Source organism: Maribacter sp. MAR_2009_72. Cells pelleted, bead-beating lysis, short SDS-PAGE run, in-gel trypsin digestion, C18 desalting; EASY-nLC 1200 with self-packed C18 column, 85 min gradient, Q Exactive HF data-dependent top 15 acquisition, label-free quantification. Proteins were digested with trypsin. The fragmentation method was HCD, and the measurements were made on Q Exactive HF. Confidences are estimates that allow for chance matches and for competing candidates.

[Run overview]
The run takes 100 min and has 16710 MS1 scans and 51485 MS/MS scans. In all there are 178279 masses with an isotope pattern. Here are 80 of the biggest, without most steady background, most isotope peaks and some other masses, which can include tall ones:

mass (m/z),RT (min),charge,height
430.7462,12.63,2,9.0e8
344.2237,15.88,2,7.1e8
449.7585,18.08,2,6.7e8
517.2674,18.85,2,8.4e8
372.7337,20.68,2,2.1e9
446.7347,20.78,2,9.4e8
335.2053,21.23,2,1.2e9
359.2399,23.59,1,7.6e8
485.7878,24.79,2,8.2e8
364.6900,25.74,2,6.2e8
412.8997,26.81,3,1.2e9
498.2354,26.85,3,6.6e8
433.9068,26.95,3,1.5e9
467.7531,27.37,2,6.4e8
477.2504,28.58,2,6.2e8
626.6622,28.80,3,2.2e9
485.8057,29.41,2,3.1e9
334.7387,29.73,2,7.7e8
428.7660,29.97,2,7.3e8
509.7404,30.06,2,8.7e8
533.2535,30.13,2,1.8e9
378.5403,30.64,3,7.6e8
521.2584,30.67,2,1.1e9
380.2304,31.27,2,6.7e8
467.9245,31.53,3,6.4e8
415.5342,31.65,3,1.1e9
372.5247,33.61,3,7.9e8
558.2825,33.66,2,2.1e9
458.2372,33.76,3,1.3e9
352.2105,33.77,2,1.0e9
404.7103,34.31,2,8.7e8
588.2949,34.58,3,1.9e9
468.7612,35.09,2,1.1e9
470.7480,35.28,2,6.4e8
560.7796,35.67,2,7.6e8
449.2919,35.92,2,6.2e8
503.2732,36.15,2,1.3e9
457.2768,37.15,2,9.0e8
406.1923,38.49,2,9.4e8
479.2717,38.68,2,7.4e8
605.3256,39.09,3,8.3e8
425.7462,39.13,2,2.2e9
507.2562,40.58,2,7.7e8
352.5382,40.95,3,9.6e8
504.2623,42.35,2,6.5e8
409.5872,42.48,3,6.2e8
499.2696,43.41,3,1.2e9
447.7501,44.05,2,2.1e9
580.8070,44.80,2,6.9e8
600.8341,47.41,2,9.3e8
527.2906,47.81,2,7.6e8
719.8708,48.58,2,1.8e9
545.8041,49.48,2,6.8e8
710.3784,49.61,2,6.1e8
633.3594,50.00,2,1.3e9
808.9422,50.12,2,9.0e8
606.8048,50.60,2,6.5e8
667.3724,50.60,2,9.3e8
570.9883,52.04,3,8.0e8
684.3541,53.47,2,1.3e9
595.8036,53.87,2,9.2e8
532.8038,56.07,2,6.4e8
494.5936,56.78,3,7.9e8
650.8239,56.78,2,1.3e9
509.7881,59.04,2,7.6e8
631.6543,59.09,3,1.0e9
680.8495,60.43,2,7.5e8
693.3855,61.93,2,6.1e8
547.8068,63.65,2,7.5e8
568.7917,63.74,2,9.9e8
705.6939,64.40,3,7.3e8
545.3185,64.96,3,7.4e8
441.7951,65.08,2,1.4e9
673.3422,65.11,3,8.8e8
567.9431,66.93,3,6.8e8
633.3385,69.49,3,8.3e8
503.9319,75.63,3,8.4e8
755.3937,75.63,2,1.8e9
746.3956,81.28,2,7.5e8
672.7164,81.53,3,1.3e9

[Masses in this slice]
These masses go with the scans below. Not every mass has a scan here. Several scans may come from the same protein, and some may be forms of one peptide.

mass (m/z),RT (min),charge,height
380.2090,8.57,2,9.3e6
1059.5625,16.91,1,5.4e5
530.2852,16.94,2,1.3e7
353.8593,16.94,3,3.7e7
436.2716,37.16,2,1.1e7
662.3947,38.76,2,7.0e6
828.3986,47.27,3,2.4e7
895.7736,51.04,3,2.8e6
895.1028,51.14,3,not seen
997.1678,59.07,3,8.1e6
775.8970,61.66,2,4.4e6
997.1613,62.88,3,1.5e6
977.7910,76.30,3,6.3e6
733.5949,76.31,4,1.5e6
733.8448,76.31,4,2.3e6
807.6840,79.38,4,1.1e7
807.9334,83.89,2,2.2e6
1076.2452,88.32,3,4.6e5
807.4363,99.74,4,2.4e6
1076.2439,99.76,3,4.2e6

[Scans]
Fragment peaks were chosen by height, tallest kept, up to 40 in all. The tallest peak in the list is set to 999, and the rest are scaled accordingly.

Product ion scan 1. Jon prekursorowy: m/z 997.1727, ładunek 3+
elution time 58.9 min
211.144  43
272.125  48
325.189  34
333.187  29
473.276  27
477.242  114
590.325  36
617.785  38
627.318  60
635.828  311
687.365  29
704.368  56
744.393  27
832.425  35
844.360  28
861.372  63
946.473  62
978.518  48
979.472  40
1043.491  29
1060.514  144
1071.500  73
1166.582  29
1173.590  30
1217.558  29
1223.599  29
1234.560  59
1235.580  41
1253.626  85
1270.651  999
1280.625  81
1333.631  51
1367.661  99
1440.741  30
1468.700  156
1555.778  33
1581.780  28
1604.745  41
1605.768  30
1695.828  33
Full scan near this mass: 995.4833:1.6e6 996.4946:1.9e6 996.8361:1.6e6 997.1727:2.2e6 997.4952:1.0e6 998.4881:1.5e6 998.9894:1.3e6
Suggested sequence: GASSASGTNQPLYVVDGIPINNQNLGSASR isolated at M+2
Est. probability: 99%
Peak assignments: internal PL at 211.14, internal VDG at 272.13, internal PIN at 325.19, y3+ at 333.19, internal PLYV at 473.28, y5+ at 477.24, y6+ at 590.33, y12-NH3++ at 627.32, y12++ at 635.83, y7+ at 704.37, y8+ at 832.43, b10+ at 861.37, y9+ at 946.47, y10-NH3+ at 1043.49, y10+ at 1060.51, b12+ at 1071.50, y11+ at 1173.59, b13-NH3+ at 1217.56, b13+ at 1234.56, y12-NH3+ at 1253.63, y12+ at 1270.65, b14+ at 1333.63, y14+ at 1440.74, y15+ at 1555.78, b17+ at 1604.75

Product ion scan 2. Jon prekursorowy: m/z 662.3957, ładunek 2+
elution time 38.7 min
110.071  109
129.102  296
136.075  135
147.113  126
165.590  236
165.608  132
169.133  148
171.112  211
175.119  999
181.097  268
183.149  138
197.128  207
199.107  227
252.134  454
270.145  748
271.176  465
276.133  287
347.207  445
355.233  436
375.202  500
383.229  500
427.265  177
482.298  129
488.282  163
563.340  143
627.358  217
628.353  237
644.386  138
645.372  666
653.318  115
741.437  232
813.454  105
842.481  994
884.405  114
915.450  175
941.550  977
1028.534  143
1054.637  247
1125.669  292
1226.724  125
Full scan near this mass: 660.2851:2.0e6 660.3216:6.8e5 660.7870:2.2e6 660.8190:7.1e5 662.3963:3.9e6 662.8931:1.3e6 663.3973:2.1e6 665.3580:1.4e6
Suggested sequence: PTAIVTINRPNK
Est. probability: 99%
Peak assignments: y1-H2O+ at 129.10, y1+ at 147.11, a2+ at 171.11, b2-H2O+ at 181.10, b2+ at 199.11, b3-H2O+ at 252.13, b3+ at 270.15, a4+ at 355.23, b4+ at 383.23, b5+ at 482.30, y10++ at 563.34, y5+ at 628.35, y6+ at 741.44, y7+ at 842.48, y8+ at 941.55, y9+ at 1054.64, y10+ at 1125.67, y11+ at 1226.72

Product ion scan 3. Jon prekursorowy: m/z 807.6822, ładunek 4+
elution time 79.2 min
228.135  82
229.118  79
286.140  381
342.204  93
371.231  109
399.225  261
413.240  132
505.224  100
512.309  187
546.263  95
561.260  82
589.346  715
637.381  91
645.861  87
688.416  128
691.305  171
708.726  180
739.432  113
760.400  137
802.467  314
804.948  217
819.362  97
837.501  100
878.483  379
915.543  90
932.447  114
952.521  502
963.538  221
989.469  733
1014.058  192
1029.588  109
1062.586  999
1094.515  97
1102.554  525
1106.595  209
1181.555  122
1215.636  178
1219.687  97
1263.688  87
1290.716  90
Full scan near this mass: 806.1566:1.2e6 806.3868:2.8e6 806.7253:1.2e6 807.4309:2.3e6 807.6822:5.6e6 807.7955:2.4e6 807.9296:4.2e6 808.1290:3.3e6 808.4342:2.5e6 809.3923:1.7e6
Suggested sequence: RPGNVLSIDPGLALNQGNFSFNLNVPFAVR isolated at M+1
Est. probability: 50%
Alternatives: RPGNVLSIDPGLALN[Deamidated]QGNFSFNLNVPFAVR [20%]; RPGNVLSIDPGLALNQGN[Deamidated]FSFNLNVPFAVR [15%]
Deamidation and a 13C precursor both add about 1 Da.
Peak assignments, taking the likeliest candidate: y5+ at 589.35, b6+ at 637.38, b13++ at 645.86, y6+ at 688.42, y7+ at 802.47, b8+ at 837.50, y8+ at 915.54, b9+ at 952.52, y9+ at 1029.59, b11+ at 1106.60, b12+ at 1219.69, y11+ at 1263.69, b13+ at 1290.72

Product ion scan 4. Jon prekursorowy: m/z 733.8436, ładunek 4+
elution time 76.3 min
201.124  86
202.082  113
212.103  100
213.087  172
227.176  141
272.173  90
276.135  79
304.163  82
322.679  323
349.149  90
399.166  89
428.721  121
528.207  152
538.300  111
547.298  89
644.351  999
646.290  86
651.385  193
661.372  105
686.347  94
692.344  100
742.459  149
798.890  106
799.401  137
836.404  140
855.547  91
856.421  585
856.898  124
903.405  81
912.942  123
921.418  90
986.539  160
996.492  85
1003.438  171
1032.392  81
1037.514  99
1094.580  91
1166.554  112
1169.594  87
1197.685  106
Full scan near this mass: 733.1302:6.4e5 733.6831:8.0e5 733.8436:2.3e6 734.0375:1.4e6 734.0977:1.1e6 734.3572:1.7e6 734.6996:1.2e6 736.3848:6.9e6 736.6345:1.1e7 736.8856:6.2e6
Suggested sequence: QFSPEGFQWIDYSDHENSILTYVR isolated at M+1
Est. probability: 90%
Peak assignments: b2+ at 276.14, y4+ at 538.30, b6+ at 646.29, y5+ at 651.39, y13++ at 798.89, b8-H2O+ at 903.41, y15++ at 912.94, b8+ at 921.42, y9+ at 1094.58

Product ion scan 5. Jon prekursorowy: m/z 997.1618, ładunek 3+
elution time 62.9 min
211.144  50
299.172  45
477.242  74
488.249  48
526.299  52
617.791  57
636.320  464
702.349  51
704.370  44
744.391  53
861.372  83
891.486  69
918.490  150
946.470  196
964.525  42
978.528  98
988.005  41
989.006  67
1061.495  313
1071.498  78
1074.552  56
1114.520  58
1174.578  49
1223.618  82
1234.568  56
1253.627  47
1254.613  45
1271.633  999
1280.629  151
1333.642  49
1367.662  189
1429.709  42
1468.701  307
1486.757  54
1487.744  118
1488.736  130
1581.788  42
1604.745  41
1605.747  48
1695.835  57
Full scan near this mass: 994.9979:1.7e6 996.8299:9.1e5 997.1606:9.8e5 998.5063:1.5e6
Suggested sequence: GASSASGTNQPLYVVDGIPIN[Deamidated]NQNLGSASR isolated at M+1
Est. probability: 90%
Peak assignments: internal PL at 211.14, y5+ at 477.24, y12++ at 636.32, y7+ at 704.37, b10+ at 861.37, y9+ at 946.47, y10+ at 1061.50, b12+ at 1071.50, y11+ at 1174.58, b13+ at 1234.57, y12-H2O+ at 1253.63, y12-NH3+ at 1254.61, y12+ at 1271.63, b14+ at 1333.64, b17+ at 1604.75, b17+ isotope at 1605.75

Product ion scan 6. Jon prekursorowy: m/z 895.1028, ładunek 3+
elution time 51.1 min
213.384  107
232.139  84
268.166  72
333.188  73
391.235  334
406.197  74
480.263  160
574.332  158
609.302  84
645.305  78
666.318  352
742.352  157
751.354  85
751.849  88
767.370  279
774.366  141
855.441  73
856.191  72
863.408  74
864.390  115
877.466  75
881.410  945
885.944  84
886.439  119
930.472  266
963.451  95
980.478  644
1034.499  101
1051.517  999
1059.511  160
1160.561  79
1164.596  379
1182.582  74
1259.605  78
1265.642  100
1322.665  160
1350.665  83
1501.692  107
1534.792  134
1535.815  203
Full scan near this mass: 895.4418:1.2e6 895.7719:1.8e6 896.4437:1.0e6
Suggested sequence: ATIDKNMGVETSNGTLAVNTGEFTGR
Est. probability: 99%
Peak assignments: y2+ at 232.14, b3-H2O+ at 268.17, y3+ at 333.19, y4+ at 480.26, y5+ at 609.30, y6+ at 666.32, b15-H2O++ at 751.35, b15-NH3++ at 751.85, y7+ at 767.37, y8-H2O+ at 863.41, y8-NH3+ at 864.39, y8+ at 881.41, b9+ at 930.47, y9-NH3+ at 963.45, y9+ at 980.48, y10-NH3+ at 1034.50, y10+ at 1051.52, b10+ at 1059.51, b11+ at 1160.56, y11+ at 1164.60, y12+ at 1265.64, y13+ at 1322.67, b15-H2O+ at 1501.69

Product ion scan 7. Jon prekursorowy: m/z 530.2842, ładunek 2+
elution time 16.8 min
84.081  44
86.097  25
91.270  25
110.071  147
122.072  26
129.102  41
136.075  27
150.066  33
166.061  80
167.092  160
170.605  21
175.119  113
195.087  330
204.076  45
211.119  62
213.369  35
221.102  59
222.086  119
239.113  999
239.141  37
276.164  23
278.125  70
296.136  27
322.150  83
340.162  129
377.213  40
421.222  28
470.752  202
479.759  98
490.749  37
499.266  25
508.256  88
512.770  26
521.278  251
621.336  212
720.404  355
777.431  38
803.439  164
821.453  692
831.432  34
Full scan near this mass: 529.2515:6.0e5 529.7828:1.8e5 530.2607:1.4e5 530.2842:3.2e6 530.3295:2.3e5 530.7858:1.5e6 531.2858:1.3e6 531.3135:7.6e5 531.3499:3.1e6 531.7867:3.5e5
Suggested sequence: THTVIMTTR
Est. probability: 99%
Peak assignments: L/I immonium at 86.10, H immonium at 110.07, y1+ at 175.12, a2+ at 211.12, b2-H2O+ at 221.10, b2+ at 239.11, y2+ at 276.16, b3-H2O+ at 322.15, b3+ at 340.16, y3+ at 377.21, b4-H2O+ at 421.22, y8-H2O++ at 470.75, y8++ at 479.76, y4+ at 508.26, parent-H2O++ at 521.28, y5+ at 621.34, y6+ at 720.40, y7-H2O+ at 803.44, y7+ at 821.45

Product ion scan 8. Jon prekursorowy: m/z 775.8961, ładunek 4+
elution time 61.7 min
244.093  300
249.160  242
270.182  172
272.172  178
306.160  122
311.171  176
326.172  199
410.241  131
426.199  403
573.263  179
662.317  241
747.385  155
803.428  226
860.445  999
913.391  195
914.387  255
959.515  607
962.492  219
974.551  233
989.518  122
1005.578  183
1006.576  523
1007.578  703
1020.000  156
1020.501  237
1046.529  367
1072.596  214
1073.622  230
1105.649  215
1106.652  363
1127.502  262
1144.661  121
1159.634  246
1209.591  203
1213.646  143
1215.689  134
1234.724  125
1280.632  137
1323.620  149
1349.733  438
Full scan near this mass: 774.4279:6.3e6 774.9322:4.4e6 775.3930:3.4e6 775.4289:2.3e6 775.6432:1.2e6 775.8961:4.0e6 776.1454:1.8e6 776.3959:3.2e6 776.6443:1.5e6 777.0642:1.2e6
Suggested sequence: LYGKLN[Deamidated]GTNVGGNTSEYDAAVDSLAAEIKK isolated at M+1
Est. probability: 45%
Alternatives: LYGKLNGTN[Deamidated]VGGNTSEYDAAVDSLAAEIKK isolated at M+1 [10%]
Peak assignments, taking the likeliest candidate: a2+ at 249.16, y14++ at 747.39, b9+ at 962.49, y9+ at 974.55, y20++ at 1020.00, y20++ isotope at 1020.50, y10+ at 1073.62, y11+ at 1144.66, y12+ at 1215.69

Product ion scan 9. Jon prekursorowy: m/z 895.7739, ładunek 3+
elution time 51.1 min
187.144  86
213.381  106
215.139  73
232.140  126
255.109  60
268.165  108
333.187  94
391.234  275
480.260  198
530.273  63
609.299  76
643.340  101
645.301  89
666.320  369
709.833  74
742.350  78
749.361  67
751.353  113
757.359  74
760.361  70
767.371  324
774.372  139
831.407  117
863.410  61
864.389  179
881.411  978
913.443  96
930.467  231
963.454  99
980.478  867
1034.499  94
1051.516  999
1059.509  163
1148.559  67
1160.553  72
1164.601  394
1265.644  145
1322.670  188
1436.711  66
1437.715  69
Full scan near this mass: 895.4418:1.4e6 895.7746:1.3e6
Suggested sequence: ATIDKNMGVETSNGTLAVNTGEFTGR isolated at M+2
Est. probability: 99%
Peak assignments: internal TI-CO at 187.14, internal TI at 215.14, y2+ at 232.14, b3-H2O+ at 268.17, y3+ at 333.19, y4+ at 480.26, y5+ at 609.30, b6+ at 643.34, y6+ at 666.32, b14++ at 709.83, y7-H2O+ at 749.36, b15-H2O++ at 751.35, b7-NH3+ at 757.36, b15++ at 760.36, y7+ at 767.37, b8+ at 831.41, y8-NH3+ at 864.39, y8+ at 881.41, b9-NH3+ at 913.44, b9+ at 930.47, y9-NH3+ at 963.45, y9+ at 980.48, y10-NH3+ at 1034.50, y10+ at 1051.52, b10+ at 1059.51, b11+ at 1160.55, y11+ at 1164.60, y12+ at 1265.64, y13+ at 1322.67, y14+ at 1436.71, y14+ isotope at 1437.72

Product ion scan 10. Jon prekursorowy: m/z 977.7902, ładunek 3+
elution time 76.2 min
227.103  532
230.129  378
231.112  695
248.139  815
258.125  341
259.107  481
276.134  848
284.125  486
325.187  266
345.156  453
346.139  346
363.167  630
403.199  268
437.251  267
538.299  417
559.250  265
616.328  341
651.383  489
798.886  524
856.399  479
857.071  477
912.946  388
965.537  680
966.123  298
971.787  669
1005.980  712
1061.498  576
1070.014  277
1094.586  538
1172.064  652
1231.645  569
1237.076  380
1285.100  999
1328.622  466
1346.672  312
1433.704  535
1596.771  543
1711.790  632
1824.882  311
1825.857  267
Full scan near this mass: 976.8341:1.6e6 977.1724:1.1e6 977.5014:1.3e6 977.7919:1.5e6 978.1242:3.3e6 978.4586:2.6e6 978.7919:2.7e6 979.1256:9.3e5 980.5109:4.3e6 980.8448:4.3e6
Suggested sequence: QFSPEGFQWIDYSDHENSILTYVR
Est. probability: 98%
Peak assignments: internal PE at 227.10, a2+ at 248.14, b2-H2O+ at 258.13, b2-NH3+ at 259.11, b2+ at 276.13, internal PEG at 284.13, b3-H2O+ at 345.16, b3-NH3+ at 346.14, b3+ at 363.17, y3+ at 437.25, y4+ at 538.30, internal PEGFQ at 559.25, y10++ at 616.33, y5+ at 651.38, y13++ at 798.89, y14++ at 856.40, y21+++ at 857.07, y15++ at 912.95, y8+ at 965.54, parent-H2O+++ at 971.79, y16++ at 1005.98, y17-NH3++ at 1061.50, y17++ at 1070.01, y9+ at 1094.59, y19++ at 1172.06, y10+ at 1231.65, y21++ at 1285.10, y22++ at 1328.62, y11+ at 1346.67, y12+ at 1433.70, y13+ at 1596.77, y14+ at 1711.79, y15+ at 1824.88

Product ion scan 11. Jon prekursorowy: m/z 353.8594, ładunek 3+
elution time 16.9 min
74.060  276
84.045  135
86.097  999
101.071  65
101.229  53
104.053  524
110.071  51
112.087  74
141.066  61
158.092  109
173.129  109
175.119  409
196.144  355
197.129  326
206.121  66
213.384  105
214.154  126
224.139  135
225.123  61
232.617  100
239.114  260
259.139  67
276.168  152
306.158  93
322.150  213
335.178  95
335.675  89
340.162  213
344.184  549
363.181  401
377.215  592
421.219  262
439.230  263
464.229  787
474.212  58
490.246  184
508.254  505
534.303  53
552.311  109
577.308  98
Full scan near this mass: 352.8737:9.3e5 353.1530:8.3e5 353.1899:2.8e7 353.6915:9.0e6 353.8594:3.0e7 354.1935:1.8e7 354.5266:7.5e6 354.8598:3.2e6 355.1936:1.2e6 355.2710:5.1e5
The same neutral mass as scan 7, in a different charge state and at about the same time. Shared peaks include that scan's b2+, b3+, y1+, y2+, y3+ and y4+.
Suggested sequence: THTVIMTTR
Est. probability: 99%
Peak assignments: a1+ at 74.06, L/I immonium at 86.10, M immonium at 104.05, H immonium at 110.07, R-NH3 immonium at 112.09, y1-NH3+ at 158.09, y1+ at 175.12, b2+ at 239.11, y2-NH3+ at 259.14, y2+ at 276.17, b3-H2O+ at 322.15, b3+ at 340.16, y3+ at 377.22, b4-H2O+ at 421.22, b4+ at 439.23, y4-H2O+ at 490.25, y4+ at 508.25, b5-H2O+ at 534.30, b5+ at 552.31

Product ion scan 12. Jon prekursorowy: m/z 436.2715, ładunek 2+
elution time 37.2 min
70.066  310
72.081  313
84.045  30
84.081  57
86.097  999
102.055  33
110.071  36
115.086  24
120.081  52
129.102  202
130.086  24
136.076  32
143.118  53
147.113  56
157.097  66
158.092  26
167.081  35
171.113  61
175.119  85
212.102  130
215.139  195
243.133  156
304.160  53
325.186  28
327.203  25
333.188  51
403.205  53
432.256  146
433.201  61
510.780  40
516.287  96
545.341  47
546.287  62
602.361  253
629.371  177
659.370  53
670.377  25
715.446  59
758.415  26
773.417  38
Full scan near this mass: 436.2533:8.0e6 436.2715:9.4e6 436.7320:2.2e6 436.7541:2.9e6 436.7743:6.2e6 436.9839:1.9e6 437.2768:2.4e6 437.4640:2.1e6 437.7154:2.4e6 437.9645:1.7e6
Suggested sequence: GVIGIVASR
Est. probability: 99%
Source protein: Single-stranded-DNA-specific exonuclease RecJ (SAMN05192545_3538, A0ABY0UY50, Maribacter dokdonensis)
Peak assignments: V immonium at 72.08, L/I immonium at 86.10, a2+ at 129.10, internal IG-CO at 143.12, b2+ at 157.10, y1-NH3+ at 158.09, internal IG at 171.11, y1+ at 175.12, b4+ at 327.20, y3+ at 333.19, y4+ at 432.26, y5+ at 545.34, y6+ at 602.36, y7+ at 715.45
Likely co-fragmented peptide: LELLNNR [z=2] - b2+ at 243.13, y3+ at 403.21, y4+ at 516.29, y5+ at 629.37, y6+ at 758.42

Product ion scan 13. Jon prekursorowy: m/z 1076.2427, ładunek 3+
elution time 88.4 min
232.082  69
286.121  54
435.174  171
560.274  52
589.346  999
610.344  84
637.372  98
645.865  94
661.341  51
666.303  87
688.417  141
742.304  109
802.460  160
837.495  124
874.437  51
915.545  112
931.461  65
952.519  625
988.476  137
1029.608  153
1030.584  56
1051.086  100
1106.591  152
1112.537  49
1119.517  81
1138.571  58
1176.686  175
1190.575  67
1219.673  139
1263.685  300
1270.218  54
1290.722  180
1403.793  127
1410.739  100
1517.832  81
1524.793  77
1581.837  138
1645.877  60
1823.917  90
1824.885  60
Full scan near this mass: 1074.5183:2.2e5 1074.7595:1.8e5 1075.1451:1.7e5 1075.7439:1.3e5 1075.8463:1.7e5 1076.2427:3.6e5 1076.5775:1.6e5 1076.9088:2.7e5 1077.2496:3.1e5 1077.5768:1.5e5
Suggested sequence: RPGNVLSIDPGLALNQGNFSFNLNVPFAVR
Est. probability: 99%
Peak assignments: y5+ at 589.35, b12++ at 610.34, b6+ at 637.37, b13++ at 645.87, y6+ at 688.42, y7+ at 802.46, b8+ at 837.50, y8+ at 915.55, b9+ at 952.52, b11+ at 1106.59, b12+ at 1219.67, y11+ at 1263.69, b13+ at 1290.72, b14+ at 1403.79, y12+ at 1410.74, b15+ at 1517.83, y13+ at 1524.79, y14+ at 1581.84, b16+ at 1645.88, y16+ at 1823.92

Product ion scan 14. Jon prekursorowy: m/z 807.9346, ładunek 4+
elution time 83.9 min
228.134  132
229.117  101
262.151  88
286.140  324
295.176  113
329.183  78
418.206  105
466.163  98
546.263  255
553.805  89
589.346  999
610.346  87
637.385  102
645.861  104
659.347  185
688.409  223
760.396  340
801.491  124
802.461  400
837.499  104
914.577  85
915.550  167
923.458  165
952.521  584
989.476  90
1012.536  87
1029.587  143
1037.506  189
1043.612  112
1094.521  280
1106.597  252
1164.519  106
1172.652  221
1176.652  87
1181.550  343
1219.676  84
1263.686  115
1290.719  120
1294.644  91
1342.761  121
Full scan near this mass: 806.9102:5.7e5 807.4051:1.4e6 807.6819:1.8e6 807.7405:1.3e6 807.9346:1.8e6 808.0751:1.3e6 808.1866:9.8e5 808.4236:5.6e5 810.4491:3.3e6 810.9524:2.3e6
Suggested sequence: RPGNVLSIDPGLALNQGNFSFNLNVPFAVR isolated at M+2
Est. probability: 75%
Alternatives: RPGNVLSIDPGLALN[Deamidated]QGNFSFNLNVPFAVR isolated at M+1 [5%]; RPGNVLSIDPGLALNQGN[Deamidated]FSFNLNVPFAVR isolated at M+1 [5%]
Deamidation and a 13C precursor both add about 1 Da.
Peak assignments, taking the likeliest candidate: internal LN at 228.13, internal ID at 229.12, y5++ at 295.18, b11++ at 553.81, y5+ at 589.35, b12++ at 610.35, b6+ at 637.39, b13++ at 645.86, y6+ at 688.41, y7+ at 802.46, b8+ at 837.50, y8+ at 915.55, b9+ at 952.52, y9+ at 1029.59, b11+ at 1106.60, y10+ at 1176.65, b12+ at 1219.68, y11+ at 1263.69, b13+ at 1290.72

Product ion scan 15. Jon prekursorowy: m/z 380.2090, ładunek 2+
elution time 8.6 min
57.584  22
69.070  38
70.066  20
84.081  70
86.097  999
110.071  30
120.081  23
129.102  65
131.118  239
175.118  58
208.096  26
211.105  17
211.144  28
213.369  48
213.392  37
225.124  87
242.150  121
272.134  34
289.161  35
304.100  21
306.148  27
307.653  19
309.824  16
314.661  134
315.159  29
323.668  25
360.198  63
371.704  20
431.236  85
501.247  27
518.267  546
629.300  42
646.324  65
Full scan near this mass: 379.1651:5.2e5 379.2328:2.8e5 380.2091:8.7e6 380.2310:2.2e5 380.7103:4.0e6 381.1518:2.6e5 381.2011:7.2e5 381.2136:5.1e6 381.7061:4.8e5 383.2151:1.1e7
Suggested sequence: IQSAANR
Est. probability: 99%
Peak assignments: L/I immonium at 86.10, y1+ at 175.12, b2-NH3+ at 225.12, b2+ at 242.15, y2-NH3+ at 272.13, y2+ at 289.16, y6-H2O++ at 314.66, y6++ at 323.67, y3+ at 360.20, y4+ at 431.24, y5+ at 518.27, y6-NH3+ at 629.30, y6+ at 646.32

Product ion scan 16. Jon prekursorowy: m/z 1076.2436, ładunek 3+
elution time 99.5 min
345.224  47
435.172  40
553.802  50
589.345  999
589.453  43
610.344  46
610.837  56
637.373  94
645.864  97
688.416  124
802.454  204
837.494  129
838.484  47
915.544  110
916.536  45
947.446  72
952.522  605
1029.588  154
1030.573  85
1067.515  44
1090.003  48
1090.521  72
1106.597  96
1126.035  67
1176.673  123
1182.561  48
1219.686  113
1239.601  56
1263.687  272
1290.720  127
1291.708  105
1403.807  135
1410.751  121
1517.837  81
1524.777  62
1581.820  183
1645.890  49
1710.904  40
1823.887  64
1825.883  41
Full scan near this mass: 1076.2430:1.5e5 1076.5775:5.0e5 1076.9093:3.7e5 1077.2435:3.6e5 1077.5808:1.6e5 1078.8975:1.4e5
Same precursor as scan 13, but 11 min later. The peaks in common include scan 13's y5+, y6+, y7+, y8+, y11+, y12+, y13+ and y14+.
Suggested sequence: RPGNVLSIDPGLALNQGNFSFNLNVPFAVR
Est. probability: 99%
Peak assignments: y3+ at 345.22, b11++ at 553.80, y5+ at 589.35, b12++ at 610.34, b6+ at 637.37, b13++ at 645.86, y6+ at 688.42, y7+ at 802.45, b8+ at 837.49, y8+ at 915.54, b9+ at 952.52, y9+ at 1029.59, b11+ at 1106.60, b12+ at 1219.69, y11+ at 1263.69, b13+ at 1290.72, b14+ at 1403.81, y12+ at 1410.75, b15+ at 1517.84, y13+ at 1524.78, y14+ at 1581.82, b16+ at 1645.89

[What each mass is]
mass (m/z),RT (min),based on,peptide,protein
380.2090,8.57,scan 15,IQSAANR,-
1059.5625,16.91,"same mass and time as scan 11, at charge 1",THTVIMTTR,-
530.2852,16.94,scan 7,THTVIMTTR,-
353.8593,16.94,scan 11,THTVIMTTR,-
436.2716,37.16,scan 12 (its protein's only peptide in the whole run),GVIGIVASR,Single-stranded-DNA-specific exonuclease RecJ (A0ABY0UY50) (rests on one peptide)
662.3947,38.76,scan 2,PTAIVTINRPNK,-
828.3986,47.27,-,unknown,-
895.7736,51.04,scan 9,ATIDKNMGVETSNGTLAVNTGEFTGR isolated at M+2,-
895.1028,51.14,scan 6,ATIDKNMGVETSNGTLAVNTGEFTGR,-
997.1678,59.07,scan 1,GASSASGTNQPLYVVDGIPINNQNLGSASR isolated at M+2,-
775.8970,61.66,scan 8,LYGKLN[Deamidated]GTNVGGNTSEYDAAVDSLAAEIKK isolated at M+1 (only a guess),-
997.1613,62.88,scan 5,GASSASGTNQPLYVVDGIPIN[Deamidated]NQNLGSASR isolated at M+1,-
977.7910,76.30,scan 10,QFSPEGFQWIDYSDHENSILTYVR,-
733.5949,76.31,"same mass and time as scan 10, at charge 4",QFSPEGFQWIDYSDHENSILTYVR,-
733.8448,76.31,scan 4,QFSPEGFQWIDYSDHENSILTYVR isolated at M+1,-
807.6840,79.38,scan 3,RPGNVLSIDPGLALNQGNFSFNLNVPFAVR isolated at M+1 (uncertain),-
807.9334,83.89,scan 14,RPGNVLSIDPGLALNQGNFSFNLNVPFAVR isolated at M+2 (uncertain),-
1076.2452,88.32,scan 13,RPGNVLSIDPGLALNQGNFSFNLNVPFAVR,-
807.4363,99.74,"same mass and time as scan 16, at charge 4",RPGNVLSIDPGLALNQGNFSFNLNVPFAVR,-
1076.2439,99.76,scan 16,RPGNVLSIDPGLALNQGNFSFNLNVPFAVR,-